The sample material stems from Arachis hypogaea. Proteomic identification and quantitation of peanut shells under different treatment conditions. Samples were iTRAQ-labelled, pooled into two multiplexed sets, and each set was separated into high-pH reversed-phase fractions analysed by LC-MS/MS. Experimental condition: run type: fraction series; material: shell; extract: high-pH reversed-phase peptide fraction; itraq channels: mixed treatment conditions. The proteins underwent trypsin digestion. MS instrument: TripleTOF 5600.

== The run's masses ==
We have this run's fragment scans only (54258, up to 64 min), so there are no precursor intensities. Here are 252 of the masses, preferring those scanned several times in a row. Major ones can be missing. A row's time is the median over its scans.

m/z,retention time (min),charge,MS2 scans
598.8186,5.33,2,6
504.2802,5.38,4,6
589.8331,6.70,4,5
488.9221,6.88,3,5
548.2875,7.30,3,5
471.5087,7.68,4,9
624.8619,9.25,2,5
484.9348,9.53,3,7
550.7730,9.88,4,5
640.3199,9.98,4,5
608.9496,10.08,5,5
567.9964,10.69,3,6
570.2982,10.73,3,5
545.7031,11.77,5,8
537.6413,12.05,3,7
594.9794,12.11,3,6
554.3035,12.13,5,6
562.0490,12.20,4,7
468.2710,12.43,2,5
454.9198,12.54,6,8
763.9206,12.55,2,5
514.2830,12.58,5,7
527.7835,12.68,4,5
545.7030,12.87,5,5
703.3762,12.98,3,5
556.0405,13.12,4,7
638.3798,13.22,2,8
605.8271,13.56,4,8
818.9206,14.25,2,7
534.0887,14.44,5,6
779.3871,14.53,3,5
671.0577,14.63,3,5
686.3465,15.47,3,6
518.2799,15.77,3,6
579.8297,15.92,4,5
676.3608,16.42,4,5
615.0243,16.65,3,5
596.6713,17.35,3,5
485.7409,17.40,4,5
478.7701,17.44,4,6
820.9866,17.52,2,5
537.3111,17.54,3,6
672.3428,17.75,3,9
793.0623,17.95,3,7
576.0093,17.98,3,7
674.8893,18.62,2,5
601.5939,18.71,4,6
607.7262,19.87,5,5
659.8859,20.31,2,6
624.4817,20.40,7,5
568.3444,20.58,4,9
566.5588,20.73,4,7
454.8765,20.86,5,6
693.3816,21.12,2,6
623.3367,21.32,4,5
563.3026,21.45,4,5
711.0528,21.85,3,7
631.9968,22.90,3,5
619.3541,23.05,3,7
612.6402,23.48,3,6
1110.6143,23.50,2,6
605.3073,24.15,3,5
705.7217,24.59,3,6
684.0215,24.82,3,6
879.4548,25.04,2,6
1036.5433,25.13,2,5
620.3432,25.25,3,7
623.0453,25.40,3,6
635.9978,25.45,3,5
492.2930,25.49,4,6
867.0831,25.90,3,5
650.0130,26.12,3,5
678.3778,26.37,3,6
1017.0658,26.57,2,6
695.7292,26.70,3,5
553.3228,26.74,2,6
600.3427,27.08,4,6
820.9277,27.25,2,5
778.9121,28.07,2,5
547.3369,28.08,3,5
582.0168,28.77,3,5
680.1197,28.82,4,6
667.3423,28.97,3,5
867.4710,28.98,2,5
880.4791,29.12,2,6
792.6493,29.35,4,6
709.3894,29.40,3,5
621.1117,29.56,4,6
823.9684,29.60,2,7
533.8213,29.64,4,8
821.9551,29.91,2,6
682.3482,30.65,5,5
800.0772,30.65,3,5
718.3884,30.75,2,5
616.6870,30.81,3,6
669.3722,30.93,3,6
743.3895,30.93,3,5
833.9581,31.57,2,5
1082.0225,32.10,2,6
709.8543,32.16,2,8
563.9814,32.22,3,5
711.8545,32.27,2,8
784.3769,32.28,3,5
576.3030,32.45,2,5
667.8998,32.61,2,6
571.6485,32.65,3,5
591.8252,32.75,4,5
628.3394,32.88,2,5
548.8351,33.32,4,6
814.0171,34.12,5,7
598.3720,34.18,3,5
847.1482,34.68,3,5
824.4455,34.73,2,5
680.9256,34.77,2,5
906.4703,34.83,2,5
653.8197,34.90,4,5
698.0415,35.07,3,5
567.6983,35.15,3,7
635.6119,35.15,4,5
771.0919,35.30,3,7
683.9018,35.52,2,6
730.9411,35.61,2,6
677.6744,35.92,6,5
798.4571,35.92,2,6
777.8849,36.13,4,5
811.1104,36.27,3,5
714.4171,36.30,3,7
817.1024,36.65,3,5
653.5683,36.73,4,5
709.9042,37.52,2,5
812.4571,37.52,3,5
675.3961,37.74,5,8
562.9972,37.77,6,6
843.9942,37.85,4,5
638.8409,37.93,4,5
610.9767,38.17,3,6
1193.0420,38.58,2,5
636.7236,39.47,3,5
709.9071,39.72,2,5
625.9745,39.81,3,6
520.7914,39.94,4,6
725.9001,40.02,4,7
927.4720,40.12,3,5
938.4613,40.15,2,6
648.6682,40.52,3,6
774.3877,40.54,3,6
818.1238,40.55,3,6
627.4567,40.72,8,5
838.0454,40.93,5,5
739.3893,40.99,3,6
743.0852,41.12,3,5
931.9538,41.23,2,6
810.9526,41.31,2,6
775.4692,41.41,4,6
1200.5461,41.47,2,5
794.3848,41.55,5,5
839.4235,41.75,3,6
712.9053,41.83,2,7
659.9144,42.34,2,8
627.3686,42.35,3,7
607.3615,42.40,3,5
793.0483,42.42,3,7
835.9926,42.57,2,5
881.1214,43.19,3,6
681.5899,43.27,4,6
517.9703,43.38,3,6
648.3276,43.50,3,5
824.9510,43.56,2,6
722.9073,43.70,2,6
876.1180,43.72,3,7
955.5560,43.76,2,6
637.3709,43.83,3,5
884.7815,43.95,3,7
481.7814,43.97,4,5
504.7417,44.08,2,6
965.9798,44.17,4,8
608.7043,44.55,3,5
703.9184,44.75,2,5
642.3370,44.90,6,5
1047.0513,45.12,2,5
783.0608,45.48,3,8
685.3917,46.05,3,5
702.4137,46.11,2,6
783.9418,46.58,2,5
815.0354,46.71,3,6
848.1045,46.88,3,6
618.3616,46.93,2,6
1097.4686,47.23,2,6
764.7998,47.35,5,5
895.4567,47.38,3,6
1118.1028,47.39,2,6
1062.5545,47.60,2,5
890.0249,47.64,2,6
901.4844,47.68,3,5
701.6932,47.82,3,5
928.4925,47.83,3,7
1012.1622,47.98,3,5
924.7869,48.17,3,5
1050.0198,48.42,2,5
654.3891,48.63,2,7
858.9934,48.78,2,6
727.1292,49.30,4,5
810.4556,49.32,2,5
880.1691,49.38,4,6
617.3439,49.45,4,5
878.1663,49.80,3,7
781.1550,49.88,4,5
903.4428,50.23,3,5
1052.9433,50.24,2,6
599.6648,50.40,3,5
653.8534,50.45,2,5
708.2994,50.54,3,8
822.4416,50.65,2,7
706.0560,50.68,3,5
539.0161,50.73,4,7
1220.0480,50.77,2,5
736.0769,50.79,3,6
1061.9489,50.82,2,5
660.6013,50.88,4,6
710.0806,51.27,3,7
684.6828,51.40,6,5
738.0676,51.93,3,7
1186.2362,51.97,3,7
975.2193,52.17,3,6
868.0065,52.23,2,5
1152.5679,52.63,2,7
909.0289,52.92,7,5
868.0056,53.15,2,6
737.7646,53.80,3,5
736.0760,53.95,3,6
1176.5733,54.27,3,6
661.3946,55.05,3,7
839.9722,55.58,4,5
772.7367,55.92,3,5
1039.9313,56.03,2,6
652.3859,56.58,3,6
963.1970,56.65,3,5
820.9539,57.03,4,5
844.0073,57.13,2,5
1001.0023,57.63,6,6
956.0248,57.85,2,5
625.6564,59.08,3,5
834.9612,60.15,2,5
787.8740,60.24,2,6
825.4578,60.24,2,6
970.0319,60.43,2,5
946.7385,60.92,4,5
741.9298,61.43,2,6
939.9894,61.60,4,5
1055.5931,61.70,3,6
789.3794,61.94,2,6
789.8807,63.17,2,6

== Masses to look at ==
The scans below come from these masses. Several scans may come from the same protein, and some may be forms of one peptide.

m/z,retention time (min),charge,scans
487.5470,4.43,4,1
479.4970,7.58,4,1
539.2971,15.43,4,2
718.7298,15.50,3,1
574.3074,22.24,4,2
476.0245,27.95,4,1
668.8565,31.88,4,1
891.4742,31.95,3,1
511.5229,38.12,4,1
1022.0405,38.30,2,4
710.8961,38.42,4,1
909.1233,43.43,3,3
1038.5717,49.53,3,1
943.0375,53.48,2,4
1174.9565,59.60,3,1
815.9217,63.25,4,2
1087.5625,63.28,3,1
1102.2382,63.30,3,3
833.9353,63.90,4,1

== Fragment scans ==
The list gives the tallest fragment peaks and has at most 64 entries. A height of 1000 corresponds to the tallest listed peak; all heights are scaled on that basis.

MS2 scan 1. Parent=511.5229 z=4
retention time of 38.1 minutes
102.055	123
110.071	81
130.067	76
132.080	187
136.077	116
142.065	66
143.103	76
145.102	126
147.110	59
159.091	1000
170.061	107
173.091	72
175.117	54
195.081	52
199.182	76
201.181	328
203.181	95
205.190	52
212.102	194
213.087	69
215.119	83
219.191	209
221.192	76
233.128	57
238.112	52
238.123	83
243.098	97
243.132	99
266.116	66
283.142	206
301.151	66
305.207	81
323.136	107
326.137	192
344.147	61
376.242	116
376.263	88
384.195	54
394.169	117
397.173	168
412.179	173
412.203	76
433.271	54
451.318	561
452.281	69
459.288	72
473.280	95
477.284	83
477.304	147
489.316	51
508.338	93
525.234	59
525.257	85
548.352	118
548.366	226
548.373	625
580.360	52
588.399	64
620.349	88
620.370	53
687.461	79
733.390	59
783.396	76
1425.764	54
Labelled peaks: 451.318 [y1+]; 548.373 [y2+]; 243.098 [b2+]; 344.147 [b3+]; 326.137 [b3-H2O+]; 397.173 [b4-H2O+]; 525.234 [b5-H2O+]; 283.142 [int PNA]; 301.151 [int TAQ]; 412.179 [int PNAE]; 102.055 [Imm-E]; 159.091 [Imm-W]
Best candidate: (+42.01)-AETAQPNAELLEWPK(+304.21) [good, 90%]
Protein: Lactoylglutathione lyase (Ahy_A04g021207, A0A445DJL0)

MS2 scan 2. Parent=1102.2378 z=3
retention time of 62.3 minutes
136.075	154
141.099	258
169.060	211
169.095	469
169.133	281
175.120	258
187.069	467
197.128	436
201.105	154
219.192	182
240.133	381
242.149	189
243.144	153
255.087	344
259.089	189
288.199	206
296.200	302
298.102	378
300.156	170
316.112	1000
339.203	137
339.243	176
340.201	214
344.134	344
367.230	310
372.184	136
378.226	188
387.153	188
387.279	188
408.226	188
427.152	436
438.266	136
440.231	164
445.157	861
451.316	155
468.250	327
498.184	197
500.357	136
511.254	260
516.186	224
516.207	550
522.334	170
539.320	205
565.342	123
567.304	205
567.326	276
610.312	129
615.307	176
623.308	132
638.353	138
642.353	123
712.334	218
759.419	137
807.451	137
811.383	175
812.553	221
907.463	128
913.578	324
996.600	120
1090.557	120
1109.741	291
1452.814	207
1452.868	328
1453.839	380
Labelled peaks: 175.120 [y1+]; 288.199 [y2+]; 500.357 [y4+]; 913.578 [y8+]; 187.069 [b2+]; 316.112 [b3+]; 445.157 [b4+]; 516.186 [b5+]; 811.383 [b8+]; 1452.814 [y13-CH4SO+]; 169.060 [b2-H2O+]; 298.102 [b3-H2O+]; 427.152 [b4-H2O+]; 498.184 [b5-H2O+]; 240.133 [int PAA]; 242.149 [int VAA]; 300.156 [int IGE]; 339.203 [int PAIG]; 367.230 [int APVV]; 438.266 [int PVVAA]
Best candidate: (+42.01)-SGEEAPVVAAEPAAPAIGEPMDIM(+15.99)TALQLVLR [tentative, 55%]; else (+42.01)-SGEEAPVVAAEPAAPAIGEPM(+15.99)DIMTALQLVLR [speculative, 35%]
Protein: 40S ribosomal protein S12 (Ahy_B09g094638, A0A444XBV0)

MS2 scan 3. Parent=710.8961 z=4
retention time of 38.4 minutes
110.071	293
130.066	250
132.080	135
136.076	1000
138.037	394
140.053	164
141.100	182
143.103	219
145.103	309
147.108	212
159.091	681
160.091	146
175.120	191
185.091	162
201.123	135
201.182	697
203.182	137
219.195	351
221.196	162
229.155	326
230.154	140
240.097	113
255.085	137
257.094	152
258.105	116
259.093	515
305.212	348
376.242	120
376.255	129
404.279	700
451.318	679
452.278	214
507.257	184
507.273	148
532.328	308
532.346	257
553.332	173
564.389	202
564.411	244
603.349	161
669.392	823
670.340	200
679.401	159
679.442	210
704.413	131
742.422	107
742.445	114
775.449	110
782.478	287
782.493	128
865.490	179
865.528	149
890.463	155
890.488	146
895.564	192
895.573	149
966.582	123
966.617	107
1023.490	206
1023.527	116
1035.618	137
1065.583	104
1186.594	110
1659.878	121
Labelled peaks: 451.318 [y1+]; 564.411 [y2+]; 679.442 [y3+]; 532.328 [y6++]; 404.279 [b1+]; 532.346 [b2+]; 669.392 [b3+]; 782.478 [b4+]; 895.564 [b5+]; 966.617 [b6+]; 1035.618 [b7-H2O+]; 1659.878 [b13-NH3+]; 110.071 [Imm-H]; 136.076 [Imm-Y]; 159.091 [Imm-W]; 305.212 [tag ion]
Best candidate: (+304.21)-VQHILASTSYNGTTVVWDLK(+304.21) [firm, 99%]
Protein: Sec16 Sec23-binding domain-containing protein (Ahy_B03g067491, A0A445A6Z6)

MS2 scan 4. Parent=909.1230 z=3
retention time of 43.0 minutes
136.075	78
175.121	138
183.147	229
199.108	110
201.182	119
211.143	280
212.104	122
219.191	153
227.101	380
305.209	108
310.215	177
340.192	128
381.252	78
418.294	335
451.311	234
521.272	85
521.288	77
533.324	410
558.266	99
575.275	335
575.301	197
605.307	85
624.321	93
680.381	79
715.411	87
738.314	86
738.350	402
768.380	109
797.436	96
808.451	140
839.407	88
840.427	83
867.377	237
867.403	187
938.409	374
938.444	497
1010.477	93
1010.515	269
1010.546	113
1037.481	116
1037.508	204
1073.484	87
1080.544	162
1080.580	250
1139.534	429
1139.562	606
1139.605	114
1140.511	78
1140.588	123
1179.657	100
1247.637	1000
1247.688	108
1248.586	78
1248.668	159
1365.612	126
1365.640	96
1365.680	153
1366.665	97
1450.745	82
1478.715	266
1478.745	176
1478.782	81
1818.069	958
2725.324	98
Labelled peaks: 175.121 [y1+]; 575.275 [y5+]; 738.350 [y6+]; 867.377 [y7+]; 938.409 [y8+]; 1037.481 [y9+]; 1247.637 [y11+]; 624.321 [y11++]; 418.294 [b1+]; 533.324 [b2+]; 680.381 [b3+]; 808.451 [b4+]; 1010.515 [b6+]; 1139.562 [b7+]; 1365.640 [b9+]; 1478.745 [b10+]; 1450.745 [a10+]; 310.215 [int PLV]; 381.252 [int PLVA]; 136.075 [Imm-Y]
Best candidate: (+304.21)-LDFQSDEPELPLVAEYPSSER [firm, 99%]
Protein: Sec16 Sec23-binding domain-containing protein (Ahy_B03g067491, A0A445A6Z6)

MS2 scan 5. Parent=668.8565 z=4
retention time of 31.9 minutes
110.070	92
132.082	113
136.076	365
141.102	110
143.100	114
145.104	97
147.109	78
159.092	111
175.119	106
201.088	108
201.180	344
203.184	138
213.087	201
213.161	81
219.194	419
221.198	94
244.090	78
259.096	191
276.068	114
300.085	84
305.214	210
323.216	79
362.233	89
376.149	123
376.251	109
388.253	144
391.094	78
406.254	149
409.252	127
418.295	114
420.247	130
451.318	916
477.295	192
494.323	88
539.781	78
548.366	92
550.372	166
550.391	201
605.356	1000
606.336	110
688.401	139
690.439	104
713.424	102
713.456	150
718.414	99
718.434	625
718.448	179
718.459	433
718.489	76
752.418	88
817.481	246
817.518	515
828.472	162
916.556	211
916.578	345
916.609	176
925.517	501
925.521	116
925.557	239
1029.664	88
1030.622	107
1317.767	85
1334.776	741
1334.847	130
Labelled peaks: 451.318 [y1+]; 550.391 [y2+]; 713.456 [y3+]; 828.472 [y4+]; 925.521 [y5+]; 406.254 [b1+]; 477.295 [b2+]; 605.356 [b3+]; 718.434 [b4+]; 817.518 [b5+]; 916.578 [b6+]; 1029.664 [b7+]; 376.149 [int PDY]; 391.094 [int DC(+57.02)D]; 136.076 [Imm-Y]; 305.214 [tag ion]
Best candidate: (+304.21)-TAQLVVLAEDC(+57.02)DQPDYVK(+304.21) [firm, 99%]
Protein: 40S ribosomal protein S12 (Ahy_B09g094638, A0A444XBV0)

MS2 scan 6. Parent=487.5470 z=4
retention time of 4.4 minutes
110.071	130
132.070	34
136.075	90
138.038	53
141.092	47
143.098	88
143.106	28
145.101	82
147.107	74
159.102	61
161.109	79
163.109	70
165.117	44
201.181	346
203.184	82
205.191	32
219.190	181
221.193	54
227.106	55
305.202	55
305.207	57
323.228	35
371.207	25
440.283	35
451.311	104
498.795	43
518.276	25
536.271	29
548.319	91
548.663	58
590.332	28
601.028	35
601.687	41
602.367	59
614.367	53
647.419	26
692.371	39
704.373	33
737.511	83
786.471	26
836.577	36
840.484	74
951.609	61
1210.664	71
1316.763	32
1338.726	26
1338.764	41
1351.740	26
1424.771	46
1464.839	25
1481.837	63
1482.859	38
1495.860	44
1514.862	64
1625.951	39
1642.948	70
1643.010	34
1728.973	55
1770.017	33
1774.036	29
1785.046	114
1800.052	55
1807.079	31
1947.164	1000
Labelled peaks: 451.311 [y1+]; 840.484 [y4+]; 498.795 [y5++]; 371.207 [y6+++]; 1210.664 [y7+]; 737.511 [b1+]; 836.577 [b2+]; 951.609 [b3+]; 1316.763 [b6-NH3+]; 136.075 [Imm-Y]
Best candidate: (+304.21)-K(+304.21)VDRPEYK(+304.21) [good, 90%]
Protein: Lactoylglutathione lyase (Ahy_A04g021207, A0A445DJL0)

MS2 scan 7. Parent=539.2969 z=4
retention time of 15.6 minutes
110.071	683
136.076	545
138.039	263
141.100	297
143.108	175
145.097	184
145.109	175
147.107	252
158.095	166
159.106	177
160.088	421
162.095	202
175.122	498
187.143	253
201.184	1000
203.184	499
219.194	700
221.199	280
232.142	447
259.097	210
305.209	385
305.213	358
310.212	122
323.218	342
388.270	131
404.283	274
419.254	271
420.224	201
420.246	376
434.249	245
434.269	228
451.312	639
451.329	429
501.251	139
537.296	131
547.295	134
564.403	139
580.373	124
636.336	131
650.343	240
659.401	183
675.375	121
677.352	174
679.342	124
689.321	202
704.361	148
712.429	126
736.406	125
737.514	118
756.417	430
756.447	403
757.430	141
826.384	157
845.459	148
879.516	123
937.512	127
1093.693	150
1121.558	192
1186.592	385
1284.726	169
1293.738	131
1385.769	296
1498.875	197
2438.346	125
Labelled peaks: 175.122 [y1+]; 756.447 [y7+]; 404.283 [b1+]; 736.406 [b4+]; 501.251 [b7++]; 1186.592 [b9+]; 650.343 [b10++]; 158.095 [y1-NH3+]; 419.254 [y8-H2O++]; 845.459 [b14-H2O++]; 110.071 [Imm-H]; 305.213 [tag ion]
Best candidate: (+304.21)-VM(+15.99)QGHAGANLVPLVASNR [good, 90%]
Protein: N-carbamoylputrescine amidase (Ahy_A02g006950, A0A445EBD9)

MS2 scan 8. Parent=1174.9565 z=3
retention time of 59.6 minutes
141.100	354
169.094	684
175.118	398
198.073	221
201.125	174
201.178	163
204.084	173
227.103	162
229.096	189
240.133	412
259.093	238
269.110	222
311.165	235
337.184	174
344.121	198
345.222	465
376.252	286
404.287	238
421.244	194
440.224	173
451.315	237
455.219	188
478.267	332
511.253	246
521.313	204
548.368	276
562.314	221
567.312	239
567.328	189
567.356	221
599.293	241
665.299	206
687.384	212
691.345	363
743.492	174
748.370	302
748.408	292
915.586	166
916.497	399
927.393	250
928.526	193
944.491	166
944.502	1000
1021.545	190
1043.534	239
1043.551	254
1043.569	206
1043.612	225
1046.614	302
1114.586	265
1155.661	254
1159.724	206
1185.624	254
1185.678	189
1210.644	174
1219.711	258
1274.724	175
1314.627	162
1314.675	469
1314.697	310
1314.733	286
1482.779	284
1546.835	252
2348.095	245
Labelled peaks: 175.118 [y1+]; 743.492 [y6+]; 1046.614 [y9+]; 1274.724 [y11+]; 376.252 [b1+]; 562.314 [b3+]; 691.345 [b4+]; 748.370 [b5+]; 944.502 [b7+]; 1043.569 [b8+]; 1114.586 [b9+]; 1185.624 [b10+]; 1314.675 [b11+]; 1482.779 [b13+]; 240.133 [int PAA]; 337.184 [int PAAP]; 567.312 [int PVVAAE]
Best candidate: (+304.21)-AGEEGPVVAAEPAAPAIGEPMDIMTALQLTLR [good, 90%]
Protein: a variant or close relative of 40S ribosomal protein S12 (Ahy_B09g094638, A0A444XBV0)
Another precursor seems to contribute: (+304.21)-VYPELDVVGGNVVTMYQAENLIQAGVDGLR (3+, m/z 1175.29): 345.222 [y3+]; 687.384 [y7+]; 928.526 [y9+]; 1021.545 [b6+]; 1546.835 [b12+]

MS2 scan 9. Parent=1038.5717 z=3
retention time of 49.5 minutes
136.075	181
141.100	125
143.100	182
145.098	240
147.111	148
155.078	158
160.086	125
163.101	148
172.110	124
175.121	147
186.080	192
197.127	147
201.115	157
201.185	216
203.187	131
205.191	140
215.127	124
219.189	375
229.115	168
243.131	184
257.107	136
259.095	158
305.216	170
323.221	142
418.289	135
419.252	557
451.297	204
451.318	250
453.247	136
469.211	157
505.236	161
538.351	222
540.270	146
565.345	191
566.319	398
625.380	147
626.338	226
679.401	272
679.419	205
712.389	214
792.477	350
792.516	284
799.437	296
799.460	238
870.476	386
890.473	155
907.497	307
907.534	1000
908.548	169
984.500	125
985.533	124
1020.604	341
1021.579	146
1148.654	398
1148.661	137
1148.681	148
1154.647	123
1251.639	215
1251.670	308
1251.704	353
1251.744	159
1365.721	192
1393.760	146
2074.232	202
Labelled peaks: 451.318 [y1+]; 538.351 [y2+]; 625.380 [y3+]; 799.437 [y5+]; 870.476 [y6+]; 1154.647 [y9+]; 1251.670 [y10+]; 626.338 [y10++]; 1365.721 [y11+]; 419.252 [b1+]; 566.319 [b2+]; 679.401 [b3+]; 792.477 [b4+]; 907.534 [b5+]; 1020.604 [b6+]; 1148.661 [b7+]; 1393.760 [b10+]; 453.247 [int PGLNA]
Best candidate: (+304.21)-NFLLDLQSGTLELNPGLNASSSSK(+304.21) [firm, 99%]
Protein: C2H2-type domain-containing protein (Ahy_B08g090203, A0A444XZR6)

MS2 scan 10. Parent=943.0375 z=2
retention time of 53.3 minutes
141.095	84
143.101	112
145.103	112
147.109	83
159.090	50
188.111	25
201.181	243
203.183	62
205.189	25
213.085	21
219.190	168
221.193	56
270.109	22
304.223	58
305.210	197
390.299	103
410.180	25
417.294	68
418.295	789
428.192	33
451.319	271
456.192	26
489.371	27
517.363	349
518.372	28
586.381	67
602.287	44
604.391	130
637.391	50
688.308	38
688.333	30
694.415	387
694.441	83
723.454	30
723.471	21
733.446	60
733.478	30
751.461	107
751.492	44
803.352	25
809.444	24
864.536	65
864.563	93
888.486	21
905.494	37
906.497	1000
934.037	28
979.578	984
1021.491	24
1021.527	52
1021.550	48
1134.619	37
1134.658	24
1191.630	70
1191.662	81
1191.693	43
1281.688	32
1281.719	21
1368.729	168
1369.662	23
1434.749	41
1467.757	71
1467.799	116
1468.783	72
Labelled peaks: 451.319 [y1+]; 637.391 [y2+]; 694.415 [y3+]; 809.444 [y4+]; 906.497 [y5+]; 1021.527 [y6+]; 1134.619 [y7+]; 1281.688 [y8+]; 1368.729 [y9+]; 1467.799 [y10+]; 418.295 [b1+]; 517.363 [b2+]; 604.391 [b3+]; 751.461 [b4+]; 864.563 [b5+]; 979.578 [b6+]; 1191.662 [b8+]; 1434.749 [b10+]; 888.486 [y5-H2O+]; 586.381 [b3-H2O+]; 733.446 [b4-H2O+]; 390.299 [a1+]; 489.371 [a2+]; 723.471 [a4+]; 934.037 [precursor-H2O++]; 213.085 [int DP]; 270.109 [int PDG]; 159.090 [Imm-W]; 305.210 [tag ion]
Best candidate: (+304.21)-IVSFLDPDGWK(+304.21) [firm, 99%]
Protein: Lactoylglutathione lyase (Ahy_A04g021207, A0A445DJL0)

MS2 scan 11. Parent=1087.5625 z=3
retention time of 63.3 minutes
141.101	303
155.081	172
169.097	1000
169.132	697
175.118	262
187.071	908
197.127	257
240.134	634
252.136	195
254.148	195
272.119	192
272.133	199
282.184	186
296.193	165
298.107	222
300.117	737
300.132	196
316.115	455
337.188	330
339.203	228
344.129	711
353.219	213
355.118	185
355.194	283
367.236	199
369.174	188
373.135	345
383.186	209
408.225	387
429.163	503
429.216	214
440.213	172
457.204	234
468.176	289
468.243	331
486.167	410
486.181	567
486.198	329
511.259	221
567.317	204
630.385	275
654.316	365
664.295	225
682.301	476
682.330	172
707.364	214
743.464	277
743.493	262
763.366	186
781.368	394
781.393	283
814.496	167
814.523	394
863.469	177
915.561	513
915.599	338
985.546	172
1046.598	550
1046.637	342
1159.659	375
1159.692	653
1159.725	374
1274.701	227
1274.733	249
Relative to scan 8, the neutral mass is about 262.18 Da lighter. Shared peaks include that scan's y1+, y9+ and y11+. Moved by the same mass: that scan's b4+ to 429.163, b5+ to 486.181.
Labelled peaks: 175.118 [y1+]; 630.385 [y5+]; 743.464 [y6+]; 814.523 [y7+]; 915.561 [y8+]; 1046.598 [y9+]; 1159.692 [y10+]; 1274.701 [y11+]; 300.117 [b3+]; 429.163 [b4+]; 486.181 [b5+]; 682.301 [b7+]; 781.368 [b8+]; 468.176 [b5-H2O+]; 664.295 [b7-H2O+]; 763.366 [b8-H2O+]; 272.119 [a3+]; 240.134 [int PAA]; 254.148 [int GPV]; 296.193 [int PVV]; 316.115 [int GEE]; 337.188 [int PAAP]; 339.203 [int PAIG]; 353.219 [int GPVV]; 369.174 [int AAEP]; 373.135 [int GEEG]; 408.225 [int PAAPA]; 468.243 [int PAIGE]
Best candidate: (+42.01)-AGEEGPVVAAEPAAPAIGEPMDIMTALQLTLR [good, 90%]
Protein: a variant or close relative of 40S ribosomal protein S12 (Ahy_B09g094638, A0A444XBV0)

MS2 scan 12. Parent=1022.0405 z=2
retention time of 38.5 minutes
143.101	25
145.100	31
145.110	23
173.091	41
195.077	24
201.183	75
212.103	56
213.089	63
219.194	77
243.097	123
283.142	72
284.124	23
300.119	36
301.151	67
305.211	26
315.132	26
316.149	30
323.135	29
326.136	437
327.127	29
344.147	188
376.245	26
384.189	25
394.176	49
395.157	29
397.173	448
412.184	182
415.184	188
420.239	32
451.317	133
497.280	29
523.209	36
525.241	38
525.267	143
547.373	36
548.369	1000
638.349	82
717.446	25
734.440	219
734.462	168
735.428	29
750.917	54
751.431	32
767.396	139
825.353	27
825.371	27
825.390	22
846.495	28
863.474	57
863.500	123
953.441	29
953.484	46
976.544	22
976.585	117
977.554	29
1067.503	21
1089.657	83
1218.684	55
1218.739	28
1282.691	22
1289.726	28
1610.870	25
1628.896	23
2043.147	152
The same neutral mass as scan 1, in a different charge state and at about the same time. Shared peaks include that scan's b2+, b3+, y1+ and y2+.
Labelled peaks: 451.317 [y1+]; 548.369 [y2+]; 734.440 [y3+]; 863.500 [y4+]; 976.585 [y5+]; 1089.657 [y6+]; 1218.684 [y7+]; 1289.726 [y8+]; 750.917 [y10++]; 1628.896 [y11+]; 243.097 [b2+]; 344.147 [b3+]; 415.184 [b4+]; 825.371 [b8+]; 1067.503 [b10+]; 1610.870 [y11-H2O+]; 326.136 [b3-H2O+]; 397.173 [b4-H2O+]; 316.149 [a3+]; 173.091 [int TA]; 212.103 [int PN]; 283.142 [int PNA]; 301.151 [int TAQ]; 412.184 [int PNAE]; 525.267 [int PNAEL]; 638.349 [int PNAELL]; 305.211 [tag ion]
Best candidate: (+42.01)-AETAQPNAELLEWPK(+304.21) [firm, 99%]
Protein: Lactoylglutathione lyase (Ahy_A04g021207, A0A445DJL0)

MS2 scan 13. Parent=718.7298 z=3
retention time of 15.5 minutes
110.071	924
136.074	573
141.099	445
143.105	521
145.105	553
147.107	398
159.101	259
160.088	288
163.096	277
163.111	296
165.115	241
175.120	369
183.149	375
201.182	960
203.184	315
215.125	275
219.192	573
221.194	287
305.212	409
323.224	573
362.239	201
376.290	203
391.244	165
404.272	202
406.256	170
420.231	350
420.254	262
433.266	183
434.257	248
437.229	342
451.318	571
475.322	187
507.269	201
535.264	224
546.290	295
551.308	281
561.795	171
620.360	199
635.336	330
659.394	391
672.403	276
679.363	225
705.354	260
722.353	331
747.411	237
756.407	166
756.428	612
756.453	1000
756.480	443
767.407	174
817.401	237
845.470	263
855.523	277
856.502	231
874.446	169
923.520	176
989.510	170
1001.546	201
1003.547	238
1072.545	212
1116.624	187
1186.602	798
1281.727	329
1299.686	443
Labelled peaks: 175.120 [y1+]; 546.290 [y5+]; 659.394 [y6+]; 756.428 [y7+]; 1281.727 [y13+]; 551.308 [b2+]; 679.363 [b3+]; 437.229 [b5++]; 1072.545 [b8+]; 1186.602 [b9+]; 1299.686 [b10+]; 845.470 [b14-H2O++]; 376.290 [a1+]; 110.071 [Imm-H]; 305.212 [tag ion]
Best candidate: (+304.21)-VM(+15.99)QGHAGANLVPLVASNR [firm, 99%]
Protein: N-carbamoylputrescine amidase (Ahy_A02g006950, A0A445EBD9)

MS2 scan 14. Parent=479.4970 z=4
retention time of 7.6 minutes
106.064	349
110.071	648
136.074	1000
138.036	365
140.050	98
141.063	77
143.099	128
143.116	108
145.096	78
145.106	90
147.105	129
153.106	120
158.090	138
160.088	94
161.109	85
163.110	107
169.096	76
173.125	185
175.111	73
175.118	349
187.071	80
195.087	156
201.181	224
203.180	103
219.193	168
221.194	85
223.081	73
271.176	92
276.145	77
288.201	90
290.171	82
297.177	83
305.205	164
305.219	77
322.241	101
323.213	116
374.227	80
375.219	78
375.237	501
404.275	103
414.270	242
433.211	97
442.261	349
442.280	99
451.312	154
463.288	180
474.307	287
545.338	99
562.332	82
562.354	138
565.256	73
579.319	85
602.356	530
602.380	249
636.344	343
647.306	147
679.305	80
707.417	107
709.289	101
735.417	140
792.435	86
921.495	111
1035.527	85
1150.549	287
Labelled peaks: 175.118 [y1+]; 288.201 [y2+]; 375.237 [y3+]; 474.307 [y4+]; 545.338 [y5+]; 602.356 [y6+]; 442.280 [b1+]; 579.319 [b2+]; 290.171 [b2++]; 636.344 [b3+]; 735.417 [b4+]; 792.435 [b5+]; 921.495 [b6+]; 1035.527 [b7+]; 1150.549 [b8+]; 158.090 [y1-NH3+]; 271.176 [y2-NH3+]; 414.270 [a1+]; 187.071 [int GE]; 195.087 [int HG]; 110.071 [Imm-H]; 136.074 [Imm-Y]
Best candidate: (+304.21)-HHGVGENDYGAVSLR [firm, 99%]
Protein: Sec16 Sec23-binding domain-containing protein (Ahy_B03g067491, A0A445A6Z6)

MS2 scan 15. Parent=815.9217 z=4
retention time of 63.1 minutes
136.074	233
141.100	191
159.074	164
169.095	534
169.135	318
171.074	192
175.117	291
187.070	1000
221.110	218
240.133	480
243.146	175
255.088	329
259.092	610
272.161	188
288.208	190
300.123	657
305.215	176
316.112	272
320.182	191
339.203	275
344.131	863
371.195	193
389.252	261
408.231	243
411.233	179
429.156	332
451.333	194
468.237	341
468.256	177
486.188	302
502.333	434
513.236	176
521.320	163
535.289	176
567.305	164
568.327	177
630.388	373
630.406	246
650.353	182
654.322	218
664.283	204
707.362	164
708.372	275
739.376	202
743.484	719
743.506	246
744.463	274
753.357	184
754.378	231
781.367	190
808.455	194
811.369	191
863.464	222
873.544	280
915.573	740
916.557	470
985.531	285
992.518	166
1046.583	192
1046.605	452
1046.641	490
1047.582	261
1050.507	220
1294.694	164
Same neutral mass as scan 11, at another charge and at about the same time. Shared peaks include scan 11's b3+, b4+, b5+, b8+, y1+, y5+, y8+ and y9+.
Labelled peaks: 175.117 [y1+]; 288.208 [y2+]; 389.252 [y3+]; 502.333 [y4+]; 630.388 [y5+]; 743.484 [y6+]; 915.573 [y8+]; 1046.605 [y9+]; 985.531 [y18++]; 171.074 [b2+]; 300.123 [b3+]; 429.156 [b4+]; 486.188 [b5+]; 781.367 [b8+]; 664.283 [b7-H2O+]; 240.133 [int PAA]; 316.112 [int GEE]; 339.203 [int PAIG]; 344.131 [int PMD]; 371.195 [int VAAE]
Best candidate: (+42.01)-AGEEGPVVAAEPAAPAIGEPMDIMTALQLTLR [good, 90%]
Protein: a variant or close relative of 40S ribosomal protein S12 (Ahy_B09g094638, A0A444XBV0)

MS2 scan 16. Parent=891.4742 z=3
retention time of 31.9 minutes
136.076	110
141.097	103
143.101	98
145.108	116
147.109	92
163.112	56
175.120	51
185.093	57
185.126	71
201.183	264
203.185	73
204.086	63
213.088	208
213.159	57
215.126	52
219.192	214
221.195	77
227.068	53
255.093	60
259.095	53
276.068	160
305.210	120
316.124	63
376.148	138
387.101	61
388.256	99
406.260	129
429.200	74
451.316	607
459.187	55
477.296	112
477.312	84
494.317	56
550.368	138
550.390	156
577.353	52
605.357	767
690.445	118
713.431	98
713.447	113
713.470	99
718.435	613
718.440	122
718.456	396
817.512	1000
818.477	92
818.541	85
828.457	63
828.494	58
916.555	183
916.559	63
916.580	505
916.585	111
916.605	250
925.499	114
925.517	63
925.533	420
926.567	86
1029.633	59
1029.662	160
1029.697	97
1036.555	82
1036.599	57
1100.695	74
Same neutral mass as scan 5, in a different charge state and at about the same time. Recurring here: scan 5's b4+, b5+, b6+, b7+, y1+, y2+, y3+ and y5+.
Labelled peaks: 451.316 [y1+]; 550.390 [y2+]; 713.447 [y3+]; 925.533 [y5+]; 406.260 [b1+]; 477.296 [b2+]; 605.357 [b3+]; 718.440 [b4+]; 817.512 [b5+]; 916.580 [b6+]; 1029.662 [b7+]; 1100.695 [b8+]; 1036.555 [y6-NH3+]; 577.353 [a3+]; 690.445 [a4+]; 185.093 [int PD-CO]; 213.088 [int PD]; 213.159 [int LV]; 376.148 [int PDY]; 429.200 [int LAED]; 136.076 [Imm-Y]; 305.210 [tag ion]
Best candidate: (+304.21)-TAQLVVLAEDC(+57.02)DQPDYVK(+304.21) [firm, 99%]
Protein: 40S ribosomal protein S12 (Ahy_B09g094638, A0A444XBV0)

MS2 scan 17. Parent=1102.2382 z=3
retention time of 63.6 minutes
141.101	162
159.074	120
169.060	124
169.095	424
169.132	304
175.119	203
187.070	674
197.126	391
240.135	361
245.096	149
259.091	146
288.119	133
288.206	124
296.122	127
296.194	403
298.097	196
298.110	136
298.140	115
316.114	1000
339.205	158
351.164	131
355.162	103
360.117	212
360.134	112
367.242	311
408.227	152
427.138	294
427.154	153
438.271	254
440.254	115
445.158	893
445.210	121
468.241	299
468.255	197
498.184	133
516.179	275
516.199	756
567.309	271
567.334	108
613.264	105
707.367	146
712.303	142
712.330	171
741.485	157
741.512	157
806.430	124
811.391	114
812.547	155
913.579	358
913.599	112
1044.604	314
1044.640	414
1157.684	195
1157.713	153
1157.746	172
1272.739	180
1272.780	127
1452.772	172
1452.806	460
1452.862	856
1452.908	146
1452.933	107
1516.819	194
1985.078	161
Labelled peaks: 175.119 [y1+]; 288.206 [y2+]; 741.485 [y6+]; 812.547 [y7+]; 913.579 [y8+]; 1044.640 [y9+]; 1157.713 [y10+]; 1272.739 [y11+]; 1516.819 [y13+]; 187.070 [b2+]; 316.114 [b3+]; 445.158 [b4+]; 516.199 [b5+]; 712.303 [b7+]; 811.391 [b8+]; 169.060 [b2-H2O+]; 427.138 [b4-H2O+]; 498.184 [b5-H2O+]; 159.074 [a2+]; 288.119 [a3+]; 240.135 [int PAA]; 245.096 [int PM(+15.99)]; 259.091 [int EE]; 298.140 [int EAP]; 339.205 [int PAIG]; 408.227 [int PAAPA]; 438.271 [int PVVAA]
Best candidate: (+42.01)-SGEEAPVVAAEPAAPAIGEPM(+15.99)DIMTALQLVLR [good, 90%]
Protein: 40S ribosomal protein S12 (Ahy_B09g094638, A0A444XBV0)

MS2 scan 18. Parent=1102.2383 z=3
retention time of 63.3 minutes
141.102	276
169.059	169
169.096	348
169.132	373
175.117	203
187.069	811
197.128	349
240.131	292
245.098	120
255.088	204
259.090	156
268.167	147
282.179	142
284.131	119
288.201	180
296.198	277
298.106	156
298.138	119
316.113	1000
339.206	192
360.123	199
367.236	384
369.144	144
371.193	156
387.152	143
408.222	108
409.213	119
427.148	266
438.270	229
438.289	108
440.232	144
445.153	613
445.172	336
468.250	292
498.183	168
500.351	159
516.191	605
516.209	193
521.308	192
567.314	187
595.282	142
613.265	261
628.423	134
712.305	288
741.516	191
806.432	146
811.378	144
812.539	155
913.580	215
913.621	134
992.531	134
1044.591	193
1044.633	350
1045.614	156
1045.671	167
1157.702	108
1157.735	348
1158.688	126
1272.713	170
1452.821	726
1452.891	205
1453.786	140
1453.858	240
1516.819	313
Same precursor as scan 17 and at about the same time. Recurring here: that scan's y1+, y2+, y7+, y8+, y9+, y10+, y11+ and y13+.
Labelled peaks: 175.117 [y1+]; 288.201 [y2+]; 500.351 [y4+]; 628.423 [y5+]; 812.539 [y7+]; 913.580 [y8+]; 1044.633 [y9+]; 1157.702 [y10+]; 1272.713 [y11+]; 1516.819 [y13+]; 992.531 [y18++]; 187.069 [b2+]; 316.113 [b3+]; 445.153 [b4+]; 516.191 [b5+]; 712.305 [b7+]; 811.378 [b8+]; 1452.821 [y13-CH4SO+]; 169.059 [b2-H2O+]; 298.106 [b3-H2O+]; 427.148 [b4-H2O+]; 498.183 [b5-H2O+]; 141.102 [int AP-CO]; 169.096 [int AP]; 169.132 [int PV-CO]; 197.128 [int PV]; 240.131 [int PAA]; 259.090 [int EE]; 282.179 [int PAI]; 298.138 [int EAP]; 360.123 [int PM(+15.99)D]; 371.193 [int VAAE]; 387.152 [int GEEA]; 408.222 [int PAAPA]; 438.270 [int PVVAA]; 521.308 [int PAAPAI]; 567.314 [int PVVAAE]
Best candidate: (+42.01)-SGEEAPVVAAEPAAPAIGEPM(+15.99)DIMTALQLVLR [firm, 99%]
Protein: 40S ribosomal protein S12 (Ahy_B09g094638, A0A444XBV0)

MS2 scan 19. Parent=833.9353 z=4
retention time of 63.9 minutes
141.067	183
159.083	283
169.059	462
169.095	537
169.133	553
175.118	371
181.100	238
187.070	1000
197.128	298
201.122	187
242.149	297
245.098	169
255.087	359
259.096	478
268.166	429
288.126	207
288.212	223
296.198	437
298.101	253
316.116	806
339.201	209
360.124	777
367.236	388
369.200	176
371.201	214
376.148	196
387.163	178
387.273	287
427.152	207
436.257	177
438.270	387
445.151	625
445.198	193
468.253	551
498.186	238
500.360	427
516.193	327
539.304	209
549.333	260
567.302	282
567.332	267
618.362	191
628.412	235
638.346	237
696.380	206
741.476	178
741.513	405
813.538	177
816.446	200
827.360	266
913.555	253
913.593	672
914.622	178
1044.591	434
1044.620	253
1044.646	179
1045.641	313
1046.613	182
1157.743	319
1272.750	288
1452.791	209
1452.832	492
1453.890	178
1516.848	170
Labelled peaks: 175.118 [y1+]; 387.273 [y3+]; 500.360 [y4+]; 628.412 [y5+]; 741.513 [y6+]; 913.593 [y8+]; 1044.620 [y9+]; 1272.750 [y11+]; 1516.848 [y13+]; 187.070 [b2+]; 316.116 [b3+]; 445.151 [b4+]; 516.193 [b5+]; 1452.832 [y13-CH4SO+]; 169.059 [b2-H2O+]; 298.101 [b3-H2O+]; 427.152 [b4-H2O+]; 498.186 [b5-H2O+]; 242.149 [int VAA]; 268.166 [int APV]; 296.198 [int PVV]; 339.201 [int VAPA]; 360.124 [int PM(+15.99)D]; 367.236 [int APVV]; 436.257 [int PVAPA]; 438.270 [int PVVAA]
Best candidate: (+42.01)-SGEEAPVVAAEPVAPAIGEPM(+15.99)DIMTALQLVLR [good, 85%]; else (+42.01)-SGEEAPVVAAEPVAPAIGEPMDIM(+15.99)TALQLVLR [speculative, 5%]
Protein: a variant or close relative of 40S ribosomal protein S12 (Ahy_B09g094638, A0A444XBV0)

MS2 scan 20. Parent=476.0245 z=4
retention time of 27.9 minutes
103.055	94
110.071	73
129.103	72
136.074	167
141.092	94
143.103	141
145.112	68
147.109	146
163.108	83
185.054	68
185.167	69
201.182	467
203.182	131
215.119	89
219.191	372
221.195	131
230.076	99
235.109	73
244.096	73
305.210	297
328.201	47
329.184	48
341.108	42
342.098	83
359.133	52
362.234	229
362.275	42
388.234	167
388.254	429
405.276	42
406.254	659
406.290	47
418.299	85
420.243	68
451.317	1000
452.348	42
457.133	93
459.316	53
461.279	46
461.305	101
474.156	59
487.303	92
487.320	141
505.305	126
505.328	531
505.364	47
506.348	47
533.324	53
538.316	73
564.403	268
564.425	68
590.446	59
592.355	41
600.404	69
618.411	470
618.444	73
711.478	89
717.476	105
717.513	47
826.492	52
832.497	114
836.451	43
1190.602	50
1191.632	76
Labelled peaks: 451.317 [y1+]; 564.403 [y2+]; 711.478 [y3+]; 826.492 [y4+]; 406.254 [b1+]; 505.328 [b2+]; 618.411 [b3+]; 717.476 [b4+]; 832.497 [b5+]; 1190.602 [b8+]; 487.320 [b2-H2O+]; 600.404 [b3-H2O+]; 305.210 [tag ion]
Best candidate: (+304.21)-TVLVDNEDFLK(+304.21) [firm, 99%]
Protein: Lactoylglutathione lyase (Ahy_A04g021207, A0A445DJL0)

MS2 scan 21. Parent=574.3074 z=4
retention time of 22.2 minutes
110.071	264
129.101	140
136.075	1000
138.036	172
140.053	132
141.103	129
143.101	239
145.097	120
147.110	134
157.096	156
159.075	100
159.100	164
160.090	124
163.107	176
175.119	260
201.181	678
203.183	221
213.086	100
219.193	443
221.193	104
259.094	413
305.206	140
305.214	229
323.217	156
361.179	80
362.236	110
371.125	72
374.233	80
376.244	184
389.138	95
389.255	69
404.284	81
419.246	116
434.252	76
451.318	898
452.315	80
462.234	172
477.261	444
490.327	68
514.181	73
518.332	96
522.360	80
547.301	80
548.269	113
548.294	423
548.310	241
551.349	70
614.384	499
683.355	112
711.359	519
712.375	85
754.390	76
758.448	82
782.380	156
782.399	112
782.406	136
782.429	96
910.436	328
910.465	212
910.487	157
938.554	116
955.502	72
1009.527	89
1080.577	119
Labelled peaks: 451.318 [y1+]; 614.384 [y2+]; 362.236 [b1+]; 477.261 [b2+]; 548.294 [b3+]; 711.359 [b4+]; 782.399 [b5+]; 910.465 [b6+]; 1009.527 [b7+]; 1080.577 [b8+]; 462.234 [int YAQV]; 136.075 [Imm-Y]; 305.214 [tag ion]
Best candidate: (+304.21)-GN(+0.98)AYAQVAIGTDDVYK(+304.21) [firm, 99%]
Protein: Lactoylglutathione lyase (Ahy_A04g021207, A0A445DJL0)

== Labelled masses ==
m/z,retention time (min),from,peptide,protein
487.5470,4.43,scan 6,(+304.21)-K(+304.21)VDRPEYK(+304.21),Lactoylglutathione lyase (A0A445DJL0)
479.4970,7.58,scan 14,(+304.21)-HHGVGENDYGAVSLR,Sec16 Sec23-binding domain-containing protein (A0A445A6Z6)
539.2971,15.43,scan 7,(+304.21)-VM(+15.99)QGHAGANLVPLVASNR,N-carbamoylputrescine amidase (A0A445EBD9)
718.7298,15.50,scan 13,(+304.21)-VM(+15.99)QGHAGANLVPLVASNR,N-carbamoylputrescine amidase (A0A445EBD9)
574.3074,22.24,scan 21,(+304.21)-GN(+0.98)AYAQVAIGTDDVYK(+304.21),Lactoylglutathione lyase (A0A445DJL0)
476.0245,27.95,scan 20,(+304.21)-TVLVDNEDFLK(+304.21),Lactoylglutathione lyase (A0A445DJL0)
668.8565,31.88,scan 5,(+304.21)-TAQLVVLAEDC(+57.02)DQPDYVK(+304.21),40S ribosomal protein S12 (A0A444XBV0)
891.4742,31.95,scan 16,(+304.21)-TAQLVVLAEDC(+57.02)DQPDYVK(+304.21),40S ribosomal protein S12 (A0A444XBV0)
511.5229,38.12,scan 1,(+42.01)-AETAQPNAELLEWPK(+304.21),Lactoylglutathione lyase (A0A445DJL0)
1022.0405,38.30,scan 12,(+42.01)-AETAQPNAELLEWPK(+304.21),Lactoylglutathione lyase (A0A445DJL0)
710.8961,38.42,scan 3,(+304.21)-VQHILASTSYNGTTVVWDLK(+304.21),Sec16 Sec23-binding domain-containing protein (A0A445A6Z6)
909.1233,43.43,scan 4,(+304.21)-LDFQSDEPELPLVAEYPSSER,Sec16 Sec23-binding domain-containing protein (A0A445A6Z6)
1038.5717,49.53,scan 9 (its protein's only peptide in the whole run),(+304.21)-NFLLDLQSGTLELNPGLNASSSSK(+304.21),C2H2-type domain-containing protein (A0A444XZR6) (rests on one peptide)
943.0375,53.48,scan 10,(+304.21)-IVSFLDPDGWK(+304.21),Lactoylglutathione lyase (A0A445DJL0)
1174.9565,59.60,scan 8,(+304.21)-AGEEGPVVAAEPAAPAIGEPMDIMTALQLTLR,a variant or close relative of 40S ribosomal protein S12 (A0A444XBV0)
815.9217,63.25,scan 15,(+42.01)-AGEEGPVVAAEPAAPAIGEPMDIMTALQLTLR,a variant or close relative of 40S ribosomal protein S12 (A0A444XBV0)
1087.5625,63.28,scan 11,(+42.01)-AGEEGPVVAAEPAAPAIGEPMDIMTALQLTLR,a variant or close relative of 40S ribosomal protein S12 (A0A444XBV0)
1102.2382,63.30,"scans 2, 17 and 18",(+42.01)-SGEEAPVVAAEPAAPAIGEPM(+15.99)DIMTALQLVLR,40S ribosomal protein S12 (A0A444XBV0)
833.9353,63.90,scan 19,(+42.01)-SGEEAPVVAAEPVAPAIGEPM(+15.99)DIMTALQLVLR (site uncertain),a variant or close relative of 40S ribosomal protein S12 (A0A444XBV0)

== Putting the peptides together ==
- Scans 1, 6, 10, 12, 20 and 21: 5 peptides of Lactoylglutathione lyase (Ahy_A04g021207, A0A445DJL0). These scans cover residues 2-16, 180-187, 218-233 and 263-284 of its 287 residues.
- Scans 2, 5, 8, 11, 15, 16, 17, 18 and 19: 4 peptides of 40S ribosomal protein S12 (Ahy_B09g094638, A0A444XBV0) or of its close relatives.
- Scans 3, 4 and 14: 3 peptides of Sec16 Sec23-binding domain-containing protein (Ahy_B03g067491, A0A445A6Z6). These scans cover residues 46-66, 184-203 and 341-355 of its 1115 residues.